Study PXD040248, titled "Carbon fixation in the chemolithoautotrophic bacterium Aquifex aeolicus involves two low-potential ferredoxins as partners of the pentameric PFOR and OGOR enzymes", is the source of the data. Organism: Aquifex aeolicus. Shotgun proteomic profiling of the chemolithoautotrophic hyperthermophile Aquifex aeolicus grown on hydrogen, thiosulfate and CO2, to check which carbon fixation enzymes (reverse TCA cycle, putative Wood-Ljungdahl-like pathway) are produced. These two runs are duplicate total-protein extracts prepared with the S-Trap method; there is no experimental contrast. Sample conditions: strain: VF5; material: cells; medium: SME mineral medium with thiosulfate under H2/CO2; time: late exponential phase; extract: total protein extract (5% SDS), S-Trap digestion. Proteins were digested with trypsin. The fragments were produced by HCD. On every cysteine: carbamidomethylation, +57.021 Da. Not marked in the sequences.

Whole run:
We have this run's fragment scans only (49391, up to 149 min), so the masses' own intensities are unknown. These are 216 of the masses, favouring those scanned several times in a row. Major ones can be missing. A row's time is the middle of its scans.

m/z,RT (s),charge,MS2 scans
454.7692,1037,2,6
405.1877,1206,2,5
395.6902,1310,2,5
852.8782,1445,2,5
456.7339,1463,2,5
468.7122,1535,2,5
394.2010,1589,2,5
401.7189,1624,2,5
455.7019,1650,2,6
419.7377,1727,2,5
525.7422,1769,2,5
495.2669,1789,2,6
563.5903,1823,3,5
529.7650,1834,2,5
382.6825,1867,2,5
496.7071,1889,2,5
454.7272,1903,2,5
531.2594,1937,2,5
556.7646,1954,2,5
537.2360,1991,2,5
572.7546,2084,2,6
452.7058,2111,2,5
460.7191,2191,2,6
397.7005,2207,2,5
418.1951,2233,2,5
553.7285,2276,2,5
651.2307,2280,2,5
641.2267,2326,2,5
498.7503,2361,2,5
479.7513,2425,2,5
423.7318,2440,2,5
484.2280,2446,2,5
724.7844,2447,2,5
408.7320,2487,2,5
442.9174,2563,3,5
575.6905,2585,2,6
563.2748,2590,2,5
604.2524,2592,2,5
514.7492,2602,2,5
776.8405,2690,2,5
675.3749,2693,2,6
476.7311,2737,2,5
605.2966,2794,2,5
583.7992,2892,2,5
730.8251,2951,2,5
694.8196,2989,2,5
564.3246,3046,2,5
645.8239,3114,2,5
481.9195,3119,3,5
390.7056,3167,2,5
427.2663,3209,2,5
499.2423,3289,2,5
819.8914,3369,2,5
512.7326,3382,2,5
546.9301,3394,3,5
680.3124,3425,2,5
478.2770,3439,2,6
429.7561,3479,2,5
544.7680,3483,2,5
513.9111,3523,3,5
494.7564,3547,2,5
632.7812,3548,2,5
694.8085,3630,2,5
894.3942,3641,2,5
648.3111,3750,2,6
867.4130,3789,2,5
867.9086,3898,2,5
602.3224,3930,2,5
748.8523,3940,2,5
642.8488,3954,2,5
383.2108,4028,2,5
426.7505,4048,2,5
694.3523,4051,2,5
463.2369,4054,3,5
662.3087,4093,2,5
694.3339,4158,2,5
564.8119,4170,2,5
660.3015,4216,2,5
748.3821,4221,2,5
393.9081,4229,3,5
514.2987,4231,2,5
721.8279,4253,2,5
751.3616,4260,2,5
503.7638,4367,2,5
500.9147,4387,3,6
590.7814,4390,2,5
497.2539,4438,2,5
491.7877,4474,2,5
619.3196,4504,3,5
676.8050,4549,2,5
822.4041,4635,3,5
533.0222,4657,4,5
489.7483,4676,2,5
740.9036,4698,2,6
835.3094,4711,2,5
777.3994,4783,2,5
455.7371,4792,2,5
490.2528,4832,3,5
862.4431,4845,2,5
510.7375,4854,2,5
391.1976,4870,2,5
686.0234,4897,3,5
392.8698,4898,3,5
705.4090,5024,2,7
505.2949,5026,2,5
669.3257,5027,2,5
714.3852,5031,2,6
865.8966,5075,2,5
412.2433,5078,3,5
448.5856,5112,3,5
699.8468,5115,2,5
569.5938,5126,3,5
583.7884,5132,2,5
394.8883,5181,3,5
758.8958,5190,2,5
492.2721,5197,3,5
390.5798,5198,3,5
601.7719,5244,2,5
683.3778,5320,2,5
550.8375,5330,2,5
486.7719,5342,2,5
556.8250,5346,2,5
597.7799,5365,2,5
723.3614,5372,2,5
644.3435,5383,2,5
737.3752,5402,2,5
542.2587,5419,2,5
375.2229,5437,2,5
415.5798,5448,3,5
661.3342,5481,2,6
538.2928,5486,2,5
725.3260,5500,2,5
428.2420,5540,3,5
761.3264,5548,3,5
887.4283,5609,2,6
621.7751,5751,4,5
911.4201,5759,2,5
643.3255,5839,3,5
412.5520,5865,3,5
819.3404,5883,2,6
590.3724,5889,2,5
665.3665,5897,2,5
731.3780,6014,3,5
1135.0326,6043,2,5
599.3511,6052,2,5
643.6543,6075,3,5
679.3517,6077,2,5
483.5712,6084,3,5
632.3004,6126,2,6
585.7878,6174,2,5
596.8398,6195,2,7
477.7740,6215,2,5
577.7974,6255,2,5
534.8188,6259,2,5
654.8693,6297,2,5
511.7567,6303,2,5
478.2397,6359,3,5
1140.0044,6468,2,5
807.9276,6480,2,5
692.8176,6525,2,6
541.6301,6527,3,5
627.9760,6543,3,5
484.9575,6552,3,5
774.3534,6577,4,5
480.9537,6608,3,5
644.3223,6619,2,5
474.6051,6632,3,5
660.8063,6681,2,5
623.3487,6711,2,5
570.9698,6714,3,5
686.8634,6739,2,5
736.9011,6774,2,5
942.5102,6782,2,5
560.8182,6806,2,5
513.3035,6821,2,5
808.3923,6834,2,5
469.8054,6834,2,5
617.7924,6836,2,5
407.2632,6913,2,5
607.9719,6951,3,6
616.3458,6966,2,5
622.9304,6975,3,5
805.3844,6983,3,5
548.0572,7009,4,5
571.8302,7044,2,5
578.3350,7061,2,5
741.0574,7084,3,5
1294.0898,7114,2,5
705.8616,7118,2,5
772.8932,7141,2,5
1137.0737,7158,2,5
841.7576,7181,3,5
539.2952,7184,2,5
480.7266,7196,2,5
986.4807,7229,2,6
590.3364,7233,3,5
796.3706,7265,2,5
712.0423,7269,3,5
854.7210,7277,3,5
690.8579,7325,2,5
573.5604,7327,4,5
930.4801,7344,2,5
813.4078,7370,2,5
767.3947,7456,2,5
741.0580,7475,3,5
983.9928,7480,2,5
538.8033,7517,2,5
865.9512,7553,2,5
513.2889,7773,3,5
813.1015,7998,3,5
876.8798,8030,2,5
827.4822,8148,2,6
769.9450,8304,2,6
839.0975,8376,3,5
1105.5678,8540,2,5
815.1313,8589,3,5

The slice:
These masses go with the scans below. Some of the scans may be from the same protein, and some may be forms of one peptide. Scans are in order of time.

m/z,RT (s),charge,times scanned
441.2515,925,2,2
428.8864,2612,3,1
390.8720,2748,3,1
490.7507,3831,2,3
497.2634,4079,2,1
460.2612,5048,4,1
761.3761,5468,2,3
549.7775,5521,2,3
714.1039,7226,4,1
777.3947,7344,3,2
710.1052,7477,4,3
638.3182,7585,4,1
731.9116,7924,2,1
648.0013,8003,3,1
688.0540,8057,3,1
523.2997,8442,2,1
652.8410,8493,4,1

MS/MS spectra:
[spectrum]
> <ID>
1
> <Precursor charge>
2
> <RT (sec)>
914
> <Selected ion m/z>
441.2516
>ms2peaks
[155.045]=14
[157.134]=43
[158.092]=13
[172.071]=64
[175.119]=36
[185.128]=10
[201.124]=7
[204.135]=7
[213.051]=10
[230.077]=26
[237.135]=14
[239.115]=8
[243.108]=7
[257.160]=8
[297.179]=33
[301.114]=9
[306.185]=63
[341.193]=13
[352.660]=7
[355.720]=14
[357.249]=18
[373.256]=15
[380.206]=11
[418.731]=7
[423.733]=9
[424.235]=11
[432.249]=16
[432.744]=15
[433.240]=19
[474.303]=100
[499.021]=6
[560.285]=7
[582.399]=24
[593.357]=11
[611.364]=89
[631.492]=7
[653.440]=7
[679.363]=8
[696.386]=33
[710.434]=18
Ions assigned: 175.119 = y(1)+; 373.256 = y(3)+; 474.303 = y(4)+; 611.364 = y(5)+; 306.185 = y(5)++; 710.434 = y(6)+; 355.720 = y(6)++; 172.071 = b(2)+; 158.092 = y(1)-NH3+; 257.160 = y(2)-NH3+; 593.357 = y(5)-H2O+; 297.179 = y(5)-H2O++; 155.045 = b(2)-NH3+; 432.249 = parent-H2O++; 201.124 = int. TV; 237.135 = int. VH; 239.115 = int. HT
Leading candidate: GNVHTVVR 0.99
From: NADPH-dependent 7-cyano-7-deazaguanine reductase (queF, O67073)

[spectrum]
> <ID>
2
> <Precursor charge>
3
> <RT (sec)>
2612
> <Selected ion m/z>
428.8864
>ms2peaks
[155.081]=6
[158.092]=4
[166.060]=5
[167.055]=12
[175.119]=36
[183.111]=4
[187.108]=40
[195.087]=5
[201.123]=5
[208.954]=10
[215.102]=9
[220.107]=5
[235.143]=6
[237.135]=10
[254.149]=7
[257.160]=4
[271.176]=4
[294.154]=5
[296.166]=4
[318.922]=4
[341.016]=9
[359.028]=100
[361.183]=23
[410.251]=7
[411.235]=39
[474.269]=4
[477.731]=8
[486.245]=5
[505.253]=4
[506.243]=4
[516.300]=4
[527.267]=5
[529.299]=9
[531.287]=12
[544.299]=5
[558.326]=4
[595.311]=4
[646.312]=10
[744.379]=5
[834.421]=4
Ions assigned: 834.421 = y(8)+; 486.245 = y(9)++; 215.102 = b(2)+; 744.379 = b(7)+; 477.731 = y(9)-NH3++; 527.267 = y(10)-NH3++; 187.108 = a(2)+
Leading candidate: DVVHGVHIHGTN 0.75 / none of these 0.25
From: Cytochrome c oxidase subunit II (coxB2, O67936), if the peptide is right

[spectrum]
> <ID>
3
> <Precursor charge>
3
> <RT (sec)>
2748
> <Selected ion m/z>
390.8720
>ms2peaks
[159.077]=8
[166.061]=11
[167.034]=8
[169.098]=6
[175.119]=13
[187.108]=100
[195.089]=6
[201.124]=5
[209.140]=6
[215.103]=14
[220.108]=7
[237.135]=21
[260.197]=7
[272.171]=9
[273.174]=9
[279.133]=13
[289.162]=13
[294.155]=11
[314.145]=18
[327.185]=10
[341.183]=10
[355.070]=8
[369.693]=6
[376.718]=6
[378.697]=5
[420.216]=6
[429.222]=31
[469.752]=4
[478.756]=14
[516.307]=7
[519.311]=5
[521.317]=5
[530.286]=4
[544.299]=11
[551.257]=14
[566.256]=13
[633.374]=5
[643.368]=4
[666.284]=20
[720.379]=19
Ions assigned: 314.145 = y(3)+; 720.379 = y(7)+; 429.222 = y(8)++; 478.756 = y(9)++; 215.103 = b(2)+; 159.077 = y(2)-H2O+; 420.216 = y(8)-H2O++; 469.752 = y(9)-H2O++; 187.108 = a(2)+; 195.089 = int. HG; 209.140 = int. VH-CO; 237.135 = int. VH; 294.155 = int. VHG
Leading candidate: DVVHGVHIHGT 0.80 / none of these 0.20
From: Cytochrome c oxidase subunit II (coxB2, O67936), if the peptide is right

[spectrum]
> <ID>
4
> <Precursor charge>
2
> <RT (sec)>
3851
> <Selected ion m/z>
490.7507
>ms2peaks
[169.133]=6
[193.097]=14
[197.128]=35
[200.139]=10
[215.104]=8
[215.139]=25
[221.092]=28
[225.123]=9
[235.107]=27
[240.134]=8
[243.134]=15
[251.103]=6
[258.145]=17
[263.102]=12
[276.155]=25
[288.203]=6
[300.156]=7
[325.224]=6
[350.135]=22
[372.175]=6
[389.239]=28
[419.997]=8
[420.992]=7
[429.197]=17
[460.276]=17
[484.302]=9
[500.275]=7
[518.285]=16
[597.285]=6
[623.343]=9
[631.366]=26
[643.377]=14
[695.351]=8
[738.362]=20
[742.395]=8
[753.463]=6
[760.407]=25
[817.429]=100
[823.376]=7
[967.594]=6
Ions assigned: 276.155 = y(2)+; 389.239 = y(3)+; 518.285 = y(4)+; 631.366 = y(5)+; 760.407 = y(6)+; 817.429 = y(7)+; 221.092 = b(2)+; 350.135 = b(3)+; 258.145 = y(2)-H2O+; 500.275 = y(4)-H2O+; 742.395 = y(6)-H2O+; 193.097 = a(2)+; 215.139 = int. EI-CO; 225.123 = int. EI-H2O; 243.134 = int. EI; 300.156 = int. GEI; 372.175 = int. EIE; 429.197 = int. GEIE
Leading candidate: YGEIEIEK 0.99
From: NADPH-dependent 7-cyano-7-deazaguanine reductase (queF, O67073)

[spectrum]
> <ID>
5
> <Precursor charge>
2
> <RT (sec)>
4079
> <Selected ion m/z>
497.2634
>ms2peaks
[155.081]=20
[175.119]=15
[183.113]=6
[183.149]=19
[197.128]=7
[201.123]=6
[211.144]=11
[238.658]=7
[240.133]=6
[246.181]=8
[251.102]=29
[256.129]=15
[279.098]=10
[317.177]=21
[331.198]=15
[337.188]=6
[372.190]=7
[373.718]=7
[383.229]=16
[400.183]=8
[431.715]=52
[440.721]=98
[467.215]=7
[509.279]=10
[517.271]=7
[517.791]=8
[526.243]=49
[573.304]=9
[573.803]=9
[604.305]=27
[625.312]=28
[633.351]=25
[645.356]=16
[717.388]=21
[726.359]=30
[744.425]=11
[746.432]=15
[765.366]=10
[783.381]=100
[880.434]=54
Ions assigned: 175.119 = y(1)+; 526.243 = y(4)+; 625.312 = y(5)+; 726.359 = y(6)+; 783.381 = y(7)+; 880.434 = y(8)+; 440.721 = y(8)++; 211.144 = b(2)+; 765.366 = y(7)-H2O+; 431.715 = y(8)-H2O++; 183.149 = a(2)+; 155.081 = int. PG; 183.113 = int. TV-H2O; 201.123 = int. TV; 256.129 = int. PGT
Leading candidate: IPGTVGYMR 0.99
From: Cytochrome c oxidase subunit II (coxB2, O67936)

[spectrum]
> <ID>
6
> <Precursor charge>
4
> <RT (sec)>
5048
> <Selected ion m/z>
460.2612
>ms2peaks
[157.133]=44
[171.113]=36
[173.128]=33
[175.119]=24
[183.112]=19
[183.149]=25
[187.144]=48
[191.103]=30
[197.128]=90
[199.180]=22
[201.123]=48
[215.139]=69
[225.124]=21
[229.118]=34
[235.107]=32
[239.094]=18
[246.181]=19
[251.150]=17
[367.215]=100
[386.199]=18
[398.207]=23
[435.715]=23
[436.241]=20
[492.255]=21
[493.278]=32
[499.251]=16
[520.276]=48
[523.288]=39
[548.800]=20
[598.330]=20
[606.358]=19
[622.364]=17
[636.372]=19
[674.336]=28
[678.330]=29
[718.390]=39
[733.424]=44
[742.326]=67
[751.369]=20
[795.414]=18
Ions assigned: no ion series assigned
Leading candidate: no peptide assigned

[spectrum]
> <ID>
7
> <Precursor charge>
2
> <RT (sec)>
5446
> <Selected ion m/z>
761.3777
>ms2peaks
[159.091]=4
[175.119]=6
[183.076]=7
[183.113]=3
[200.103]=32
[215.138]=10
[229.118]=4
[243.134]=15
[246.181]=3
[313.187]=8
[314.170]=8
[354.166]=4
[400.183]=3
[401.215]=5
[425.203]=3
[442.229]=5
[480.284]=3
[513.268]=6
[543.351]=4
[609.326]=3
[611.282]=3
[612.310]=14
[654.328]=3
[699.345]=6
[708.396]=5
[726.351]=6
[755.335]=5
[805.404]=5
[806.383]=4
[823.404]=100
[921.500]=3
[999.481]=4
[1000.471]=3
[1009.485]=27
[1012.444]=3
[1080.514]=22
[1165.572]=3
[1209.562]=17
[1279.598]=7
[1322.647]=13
Ions assigned: 175.119 = y(1)+; 401.215 = y(3)+; 612.310 = y(5)+; 726.351 = y(6)+; 823.404 = y(7)+; 1009.485 = y(8)+; 1080.514 = y(9)+; 1209.562 = y(10)+; 1322.647 = y(11)+; 200.103 = b(2)+; 313.187 = b(3)+; 442.229 = b(4)+; 513.268 = b(5)+; 699.345 = b(6)+; 806.383 = y(7)-NH3+; 183.076 = b(2)-NH3+; 425.203 = b(4)-NH3+; 215.138 = int. LE-CO; 243.134 = int. LE; 314.170 = int. LEA; 159.091 = imm(W)
Leading candidate: AQLEAWPNPNPER 0.99
From: NADPH-dependent 7-cyano-7-deazaguanine reductase (queF, O67073)

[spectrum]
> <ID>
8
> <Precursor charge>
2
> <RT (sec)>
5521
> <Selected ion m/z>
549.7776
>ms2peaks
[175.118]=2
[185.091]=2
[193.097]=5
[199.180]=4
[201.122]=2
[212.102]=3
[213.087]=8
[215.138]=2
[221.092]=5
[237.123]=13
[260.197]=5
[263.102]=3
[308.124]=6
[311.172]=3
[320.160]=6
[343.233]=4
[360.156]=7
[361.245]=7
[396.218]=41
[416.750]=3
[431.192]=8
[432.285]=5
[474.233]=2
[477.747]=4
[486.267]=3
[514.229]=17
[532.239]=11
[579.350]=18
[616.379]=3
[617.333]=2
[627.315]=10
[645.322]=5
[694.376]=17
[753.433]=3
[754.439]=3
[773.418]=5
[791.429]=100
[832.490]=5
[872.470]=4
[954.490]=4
Ions assigned: 260.197 = y(2)+; 361.245 = y(3)+; 432.285 = y(4)+; 579.350 = y(5)+; 694.376 = y(6)+; 791.429 = y(7)+; 396.218 = y(7)++; 954.490 = y(8)+; 477.747 = y(8)++; 308.124 = b(3)+; 343.233 = y(3)-H2O+; 773.418 = y(7)-H2O+; 185.091 = int. PD-CO; 193.097 = int. GY-CO; 213.087 = int. PD; 215.138 = int. TI; 221.092 = int. GY; 263.102 = int. DF; 320.160 = int. FAT; 360.156 = int. PDF; 431.192 = int. PDFA; 532.239 = int. PDFAT; 645.322 = int. PDFATI
Leading candidate: SGYPDFATIK 0.99
From: NADPH-dependent 7-cyano-7-deazaguanine reductase (queF, O67073)

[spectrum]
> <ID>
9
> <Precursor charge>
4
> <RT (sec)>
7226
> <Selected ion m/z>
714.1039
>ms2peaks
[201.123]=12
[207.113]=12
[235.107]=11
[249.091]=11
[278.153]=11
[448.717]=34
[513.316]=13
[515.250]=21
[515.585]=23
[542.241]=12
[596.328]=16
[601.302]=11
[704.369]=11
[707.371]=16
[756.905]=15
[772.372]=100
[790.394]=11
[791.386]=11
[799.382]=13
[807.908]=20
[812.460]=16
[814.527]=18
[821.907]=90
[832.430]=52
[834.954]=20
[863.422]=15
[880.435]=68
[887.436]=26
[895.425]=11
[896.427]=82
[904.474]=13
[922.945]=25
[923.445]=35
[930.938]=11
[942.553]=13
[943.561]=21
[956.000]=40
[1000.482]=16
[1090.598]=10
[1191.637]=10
Ions assigned: 542.241 = y(4)+; 799.382 = y(7)+; 896.427 = y(8)+; 448.717 = y(8)++; 880.435 = y(24)+++; 772.372 = b(14)++; 515.250 = b(14)+++; 821.907 = b(15)++; 922.945 = b(17)++; 790.394 = b(23)+++; 832.430 = y(8)-CH4SO+; 201.123 = int. TV; 515.585 = b(14)+++ iso1; 923.445 = b(17)++ iso1
Leading candidate: DVVHGVHIHGTNYNVMAIPGTVGYM(ox)R 0.90
From: Cytochrome c oxidase subunit II (coxB2, O67936)

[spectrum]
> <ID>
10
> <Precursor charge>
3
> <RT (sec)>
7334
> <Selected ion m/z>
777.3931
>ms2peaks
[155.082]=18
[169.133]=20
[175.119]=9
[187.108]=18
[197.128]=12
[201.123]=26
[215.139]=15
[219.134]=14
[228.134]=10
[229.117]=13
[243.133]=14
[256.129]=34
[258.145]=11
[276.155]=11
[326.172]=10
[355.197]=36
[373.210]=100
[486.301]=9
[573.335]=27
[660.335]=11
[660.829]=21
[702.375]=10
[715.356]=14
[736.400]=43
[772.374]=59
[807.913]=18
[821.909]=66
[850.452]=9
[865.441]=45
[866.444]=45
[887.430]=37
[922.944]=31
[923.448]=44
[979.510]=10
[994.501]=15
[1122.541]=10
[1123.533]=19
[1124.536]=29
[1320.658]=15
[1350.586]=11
Compared with scan 9, the neutral mass is about 523.23 Da lighter. Shared peaks include that scan's b(14)++, b(15)++ and b(17)++. Moved by the same mass: scan 9's y(7)+ to 276.155 (y(3)+ here).
Ions assigned: 219.134 = y(2)+; 276.155 = y(3)+; 373.210 = y(4)+; 486.301 = y(5)+; 715.356 = b(13)++; 772.374 = b(14)++; 821.909 = b(15)++; 887.430 = b(16)++; 922.944 = b(17)++; 201.123 = y(2)-H2O+; 258.145 = y(3)-H2O+; 355.197 = y(4)-H2O+; 187.108 = a(2)+; 155.082 = int. PG; 256.129 = int. PGT; 923.448 = b(17)++ iso1
Leading candidate: DVVHGVHIHGTNYNVMAIPGTV 0.90
From: Cytochrome c oxidase subunit II (coxB2, O67936)

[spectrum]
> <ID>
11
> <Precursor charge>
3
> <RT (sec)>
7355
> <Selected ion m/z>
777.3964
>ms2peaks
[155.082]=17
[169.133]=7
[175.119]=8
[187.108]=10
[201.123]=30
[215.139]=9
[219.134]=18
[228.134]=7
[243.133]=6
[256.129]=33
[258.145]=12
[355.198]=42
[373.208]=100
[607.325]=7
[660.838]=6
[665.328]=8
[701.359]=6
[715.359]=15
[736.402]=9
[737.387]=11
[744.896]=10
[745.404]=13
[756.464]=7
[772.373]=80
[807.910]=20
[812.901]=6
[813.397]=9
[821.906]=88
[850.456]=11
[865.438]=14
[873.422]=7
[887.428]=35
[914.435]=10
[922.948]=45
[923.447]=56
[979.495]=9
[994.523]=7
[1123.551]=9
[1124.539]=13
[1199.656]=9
Same precursor as scan 10 and at about the same time. The peaks in common include scan 10's b(13)++, b(14)++, b(15)++, b(16)++, b(17)++, y(2)+ and y(4)+.
Ions assigned: 219.134 = y(2)+; 373.208 = y(4)+; 607.325 = b(6)+; 994.523 = b(9)+; 715.359 = b(13)++; 772.373 = b(14)++; 821.906 = b(15)++; 887.428 = b(16)++; 922.948 = b(17)++; 979.495 = b(18)++; 201.123 = y(2)-H2O+; 258.145 = y(3)-H2O+; 355.198 = y(4)-H2O+; 812.901 = b(15)-H2O++; 813.397 = b(15)-NH3++; 914.435 = b(17)-NH3++; 187.108 = a(2)+; 155.082 = int. PG; 256.129 = int. PGT; 923.447 = b(17)++ iso1
Leading candidate: DVVHGVHIHGTNYNVMAIPGTV 0.90
From: Cytochrome c oxidase subunit II (coxB2, O67936)

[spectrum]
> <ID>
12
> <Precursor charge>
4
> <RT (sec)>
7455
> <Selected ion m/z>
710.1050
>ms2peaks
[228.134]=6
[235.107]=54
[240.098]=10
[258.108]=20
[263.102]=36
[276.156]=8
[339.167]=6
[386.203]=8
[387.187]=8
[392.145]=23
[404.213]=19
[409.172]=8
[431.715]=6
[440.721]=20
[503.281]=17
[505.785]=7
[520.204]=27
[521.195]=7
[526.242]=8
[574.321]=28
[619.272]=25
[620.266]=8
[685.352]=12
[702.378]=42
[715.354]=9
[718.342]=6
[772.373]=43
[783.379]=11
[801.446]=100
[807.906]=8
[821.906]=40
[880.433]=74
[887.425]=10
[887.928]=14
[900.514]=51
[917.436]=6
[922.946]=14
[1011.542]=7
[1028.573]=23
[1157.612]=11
Relative to scan 9, this peptide measures about 16.00 Da lighter. The peaks in common include that scan's b(14)++, b(15)++ and b(17)++. Shifted by that mass, divided by the ion's charge: scan 9's y(4)+ to 526.242, y(7)+ to 783.379, y(8)+ to 880.433, y(8)++ to 440.721.
Ions assigned: 526.242 = y(4)+; 783.379 = y(7)+; 880.433 = y(8)+; 440.721 = y(8)++; 715.354 = b(13)++; 772.373 = b(14)++; 821.906 = b(15)++; 887.425 = b(16)++; 922.946 = b(17)++; 431.715 = y(8)-H2O++; 887.928 = b(16)++ iso1
Leading candidate: DVVHGVHIHGTNYNVMAIPGTVGYMR 0.90
From: Cytochrome c oxidase subunit II (coxB2, O67936)

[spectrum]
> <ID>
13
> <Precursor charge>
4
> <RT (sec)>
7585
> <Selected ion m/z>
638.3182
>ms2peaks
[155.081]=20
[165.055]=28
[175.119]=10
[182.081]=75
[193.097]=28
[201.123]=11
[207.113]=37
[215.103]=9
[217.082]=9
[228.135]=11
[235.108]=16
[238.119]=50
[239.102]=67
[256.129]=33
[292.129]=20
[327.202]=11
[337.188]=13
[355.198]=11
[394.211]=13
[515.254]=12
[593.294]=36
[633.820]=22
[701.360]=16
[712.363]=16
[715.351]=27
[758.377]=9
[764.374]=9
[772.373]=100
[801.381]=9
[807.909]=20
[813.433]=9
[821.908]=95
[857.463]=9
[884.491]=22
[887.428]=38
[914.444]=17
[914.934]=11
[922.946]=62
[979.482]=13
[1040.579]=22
Compared with scan 11, the neutral mass is about 220.08 Da heavier. Shared peaks include that scan's b(13)++, b(14)++, b(15)++, b(16)++, b(17)++ and b(18)++. Shifted by that mass: that scan's y(4)+ to 593.294 (y(6)+ here).
Ions assigned: 182.081 = y(1)+; 239.102 = y(2)+; 593.294 = y(6)+; 215.103 = b(2)+; 857.463 = b(8)+; 633.820 = b(12)++; 715.351 = b(13)++; 772.373 = b(14)++; 515.254 = b(14)+++; 821.908 = b(15)++; 887.428 = b(16)++; 922.946 = b(17)++; 979.482 = b(18)++; 155.081 = int. PG; 201.123 = int. TV; 238.119 = int. PGT-H2O; 256.129 = int. PGT; 355.198 = int. PGTV
Leading candidate: DVVHGVHIHGTNYNVMAIPGTVGY 0.90
From: Cytochrome c oxidase subunit II (coxB2, O67936)

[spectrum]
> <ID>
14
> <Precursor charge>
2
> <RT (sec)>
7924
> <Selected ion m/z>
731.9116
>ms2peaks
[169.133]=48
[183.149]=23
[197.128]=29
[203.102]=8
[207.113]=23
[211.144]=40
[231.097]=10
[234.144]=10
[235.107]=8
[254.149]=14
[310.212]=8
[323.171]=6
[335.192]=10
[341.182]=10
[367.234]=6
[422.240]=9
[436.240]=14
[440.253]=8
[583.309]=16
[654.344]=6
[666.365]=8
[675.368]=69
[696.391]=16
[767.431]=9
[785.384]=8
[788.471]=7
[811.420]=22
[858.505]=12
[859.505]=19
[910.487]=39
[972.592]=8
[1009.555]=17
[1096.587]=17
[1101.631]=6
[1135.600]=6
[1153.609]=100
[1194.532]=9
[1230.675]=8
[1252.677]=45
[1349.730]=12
Ions assigned: 234.144 = y(2)+; 335.192 = y(3)+; 436.240 = y(4)+; 583.309 = y(5)+; 696.391 = y(6)+; 811.420 = y(7)+; 910.487 = y(8)+; 1009.555 = y(9)+; 1096.587 = y(10)+; 1153.609 = y(11)+; 1252.677 = y(12)+; 1349.730 = y(13)+; 675.368 = y(13)++; 211.144 = b(2)+; 310.212 = b(3)+; 367.234 = b(4)+; 767.431 = b(8)+; 1135.600 = y(11)-H2O+; 666.365 = y(13)-H2O++; 183.149 = a(2)+; 169.133 = int. PV-CO; 197.128 = int. PV; 203.102 = int. TT; 254.149 = int. PVG; 341.182 = int. PVGS; 440.253 = int. PVGSV
Leading candidate: IPVGSVVDIFTTSK 0.99
From: Cytochrome c oxidase subunit II (coxB2, O67936)

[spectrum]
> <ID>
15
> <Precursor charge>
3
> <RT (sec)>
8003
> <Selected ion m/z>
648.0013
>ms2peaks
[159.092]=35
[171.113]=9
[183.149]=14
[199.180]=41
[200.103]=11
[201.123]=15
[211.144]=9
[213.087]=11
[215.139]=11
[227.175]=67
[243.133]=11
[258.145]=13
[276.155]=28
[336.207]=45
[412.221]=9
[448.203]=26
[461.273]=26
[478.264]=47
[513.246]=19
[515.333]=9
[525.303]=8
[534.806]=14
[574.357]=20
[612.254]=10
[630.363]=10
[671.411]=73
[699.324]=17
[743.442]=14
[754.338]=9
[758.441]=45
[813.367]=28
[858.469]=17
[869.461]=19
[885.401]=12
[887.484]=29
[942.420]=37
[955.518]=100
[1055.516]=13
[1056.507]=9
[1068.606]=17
Ions assigned: no ion series assigned
Leading candidate: no confident match

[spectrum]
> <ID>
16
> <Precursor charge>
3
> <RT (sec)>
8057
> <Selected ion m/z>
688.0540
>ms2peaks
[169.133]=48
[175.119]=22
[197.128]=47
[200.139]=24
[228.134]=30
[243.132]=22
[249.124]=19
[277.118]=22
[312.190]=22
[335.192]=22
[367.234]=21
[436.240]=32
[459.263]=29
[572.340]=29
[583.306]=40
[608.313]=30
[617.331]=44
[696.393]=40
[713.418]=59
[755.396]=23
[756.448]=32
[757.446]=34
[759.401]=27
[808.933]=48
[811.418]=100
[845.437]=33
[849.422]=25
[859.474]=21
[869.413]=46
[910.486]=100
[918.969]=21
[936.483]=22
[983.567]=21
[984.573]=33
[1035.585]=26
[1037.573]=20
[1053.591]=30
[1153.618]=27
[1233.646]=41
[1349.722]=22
Against scan 14, this peptide measures about 599.33 Da heavier. Recurring here: that scan's y(3)+, y(4)+, y(5)+, y(6)+, y(7)+, y(8)+, y(11)+ and y(13)+.
Ions assigned: 335.192 = y(3)+; 436.240 = y(4)+; 583.306 = y(5)+; 696.393 = y(6)+; 811.418 = y(7)+; 910.486 = y(8)+; 1153.618 = y(11)+; 1349.722 = y(13)+; 713.418 = b(7)+; 1053.591 = b(11)+; 1035.585 = b(11)-H2O+; 367.234 = int. IPVG
Leading candidate: GATEIKIPVGSVVDIFTTSK 0.90
From: Cytochrome c oxidase subunit II (coxB2, O67936)

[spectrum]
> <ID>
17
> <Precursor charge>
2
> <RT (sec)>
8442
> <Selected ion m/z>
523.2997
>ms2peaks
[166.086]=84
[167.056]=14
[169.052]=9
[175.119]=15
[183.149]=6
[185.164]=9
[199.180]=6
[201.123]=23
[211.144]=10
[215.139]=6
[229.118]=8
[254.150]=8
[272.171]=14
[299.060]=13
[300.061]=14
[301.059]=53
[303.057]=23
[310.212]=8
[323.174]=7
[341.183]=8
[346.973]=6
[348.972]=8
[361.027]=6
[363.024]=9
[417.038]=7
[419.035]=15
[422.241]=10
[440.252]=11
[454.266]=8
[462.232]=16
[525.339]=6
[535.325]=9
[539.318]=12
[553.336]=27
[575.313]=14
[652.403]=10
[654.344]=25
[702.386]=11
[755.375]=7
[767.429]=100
Compared with scan 14, this peptide measures about 417.22 Da lighter. Shared peaks include that scan's b(2)+, b(3)+ and b(8)+. Moved by the same mass: that scan's y(5)+ to 166.086 (y(1)+ here).
Ions assigned: 166.086 = y(1)+; 211.144 = b(2)+; 310.212 = b(3)+; 454.266 = b(5)+; 553.336 = b(6)+; 652.403 = b(7)+; 767.429 = b(8)+; 535.325 = b(6)-H2O+; 183.149 = a(2)+; 525.339 = a(6)+; 254.150 = int. PVG; 341.183 = int. PVGS; 440.252 = int. PVGSV; 539.318 = int. PVGSVV
Leading candidate: IPVGSVVDIF 0.99
From: Cytochrome c oxidase subunit II (coxB2, O67936)

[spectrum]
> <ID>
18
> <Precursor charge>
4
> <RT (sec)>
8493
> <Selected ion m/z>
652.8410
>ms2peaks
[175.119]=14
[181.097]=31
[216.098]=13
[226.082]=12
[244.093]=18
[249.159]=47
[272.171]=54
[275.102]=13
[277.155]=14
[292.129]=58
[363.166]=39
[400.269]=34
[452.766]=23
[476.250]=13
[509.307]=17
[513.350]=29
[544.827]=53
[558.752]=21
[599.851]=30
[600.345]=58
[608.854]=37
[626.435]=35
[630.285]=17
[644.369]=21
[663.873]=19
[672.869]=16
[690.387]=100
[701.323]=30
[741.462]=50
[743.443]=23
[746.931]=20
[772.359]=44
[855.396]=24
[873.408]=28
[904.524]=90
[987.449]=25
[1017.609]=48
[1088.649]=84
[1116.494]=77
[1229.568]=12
Ions assigned: 175.119 = y(1)+; 272.171 = y(2)+; 400.269 = y(3)+; 513.350 = y(4)+; 626.435 = y(5)+; 741.462 = y(6)+; 904.524 = y(7)+; 452.766 = y(7)++; 1017.609 = y(8)+; 509.307 = y(8)++; 1088.649 = y(9)+; 544.827 = y(9)++; 608.854 = y(10)++; 690.387 = y(11)++; 746.931 = y(12)++; 277.155 = b(2)+; 630.285 = b(5)+; 701.323 = b(6)+; 772.359 = b(7)+; 873.408 = b(8)+; 987.449 = b(9)+; 1116.494 = b(10)+; 558.752 = b(10)++; 1229.568 = b(11)+; 599.851 = y(10)-H2O++; 600.345 = y(10)-NH3++; 855.396 = b(8)-H2O+; 249.159 = a(2)+; 216.098 = int. TN; 226.082 = int. NE-H2O; 244.093 = int. NE; 292.129 = int. YQ; 363.166 = int. YQA; 476.250 = int. IYQA
Leading candidate: YISHEAATNEIYQALYDLLKPR 0.99
From: NADPH-dependent 7-cyano-7-deazaguanine reductase (queF, O67073)

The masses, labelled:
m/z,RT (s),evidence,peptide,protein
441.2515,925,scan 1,GNVHTVVR,queF
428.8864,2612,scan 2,DVVHGVHIHGTN (uncertain),"coxB2, if the peptide is right"
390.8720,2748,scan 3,DVVHGVHIHGT (uncertain),"coxB2, if the peptide is right"
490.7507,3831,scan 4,YGEIEIEK,queF
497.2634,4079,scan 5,IPGTVGYMR,coxB2
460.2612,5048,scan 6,unlabelled,-
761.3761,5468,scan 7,AQLEAWPNPNPER,queF
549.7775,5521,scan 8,SGYPDFATIK,queF
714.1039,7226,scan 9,DVVHGVHIHGTNYNVMAIPGTVGYM(ox)R,coxB2
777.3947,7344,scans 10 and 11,DVVHGVHIHGTNYNVMAIPGTV,coxB2
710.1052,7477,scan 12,DVVHGVHIHGTNYNVMAIPGTVGYMR,coxB2
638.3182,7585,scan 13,DVVHGVHIHGTNYNVMAIPGTVGY,coxB2
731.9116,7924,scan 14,IPVGSVVDIFTTSK,coxB2
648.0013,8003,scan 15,unlabelled,-
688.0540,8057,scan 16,GATEIKIPVGSVVDIFTTSK,coxB2
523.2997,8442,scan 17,IPVGSVVDIF,coxB2
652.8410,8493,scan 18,YISHEAATNEIYQALYDLLKPR,queF

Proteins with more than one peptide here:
- Scans 1, 4, 7, 8 and 18: 5 peptides of NADPH-dependent 7-cyano-7-deazaguanine reductase (queF, O67073). These scans cover residues 8-28, 46-55, 81-102 and 114-121 of its 129 residues.
- Scans 5, 9, 10, 11, 12, 13, 14, 16 and 17: 7 peptides of Cytochrome c oxidase subunit II (coxB2, O67936). These scans cover residues 9-54 of its 85 residues. Scans 2 and 3 may belong here too.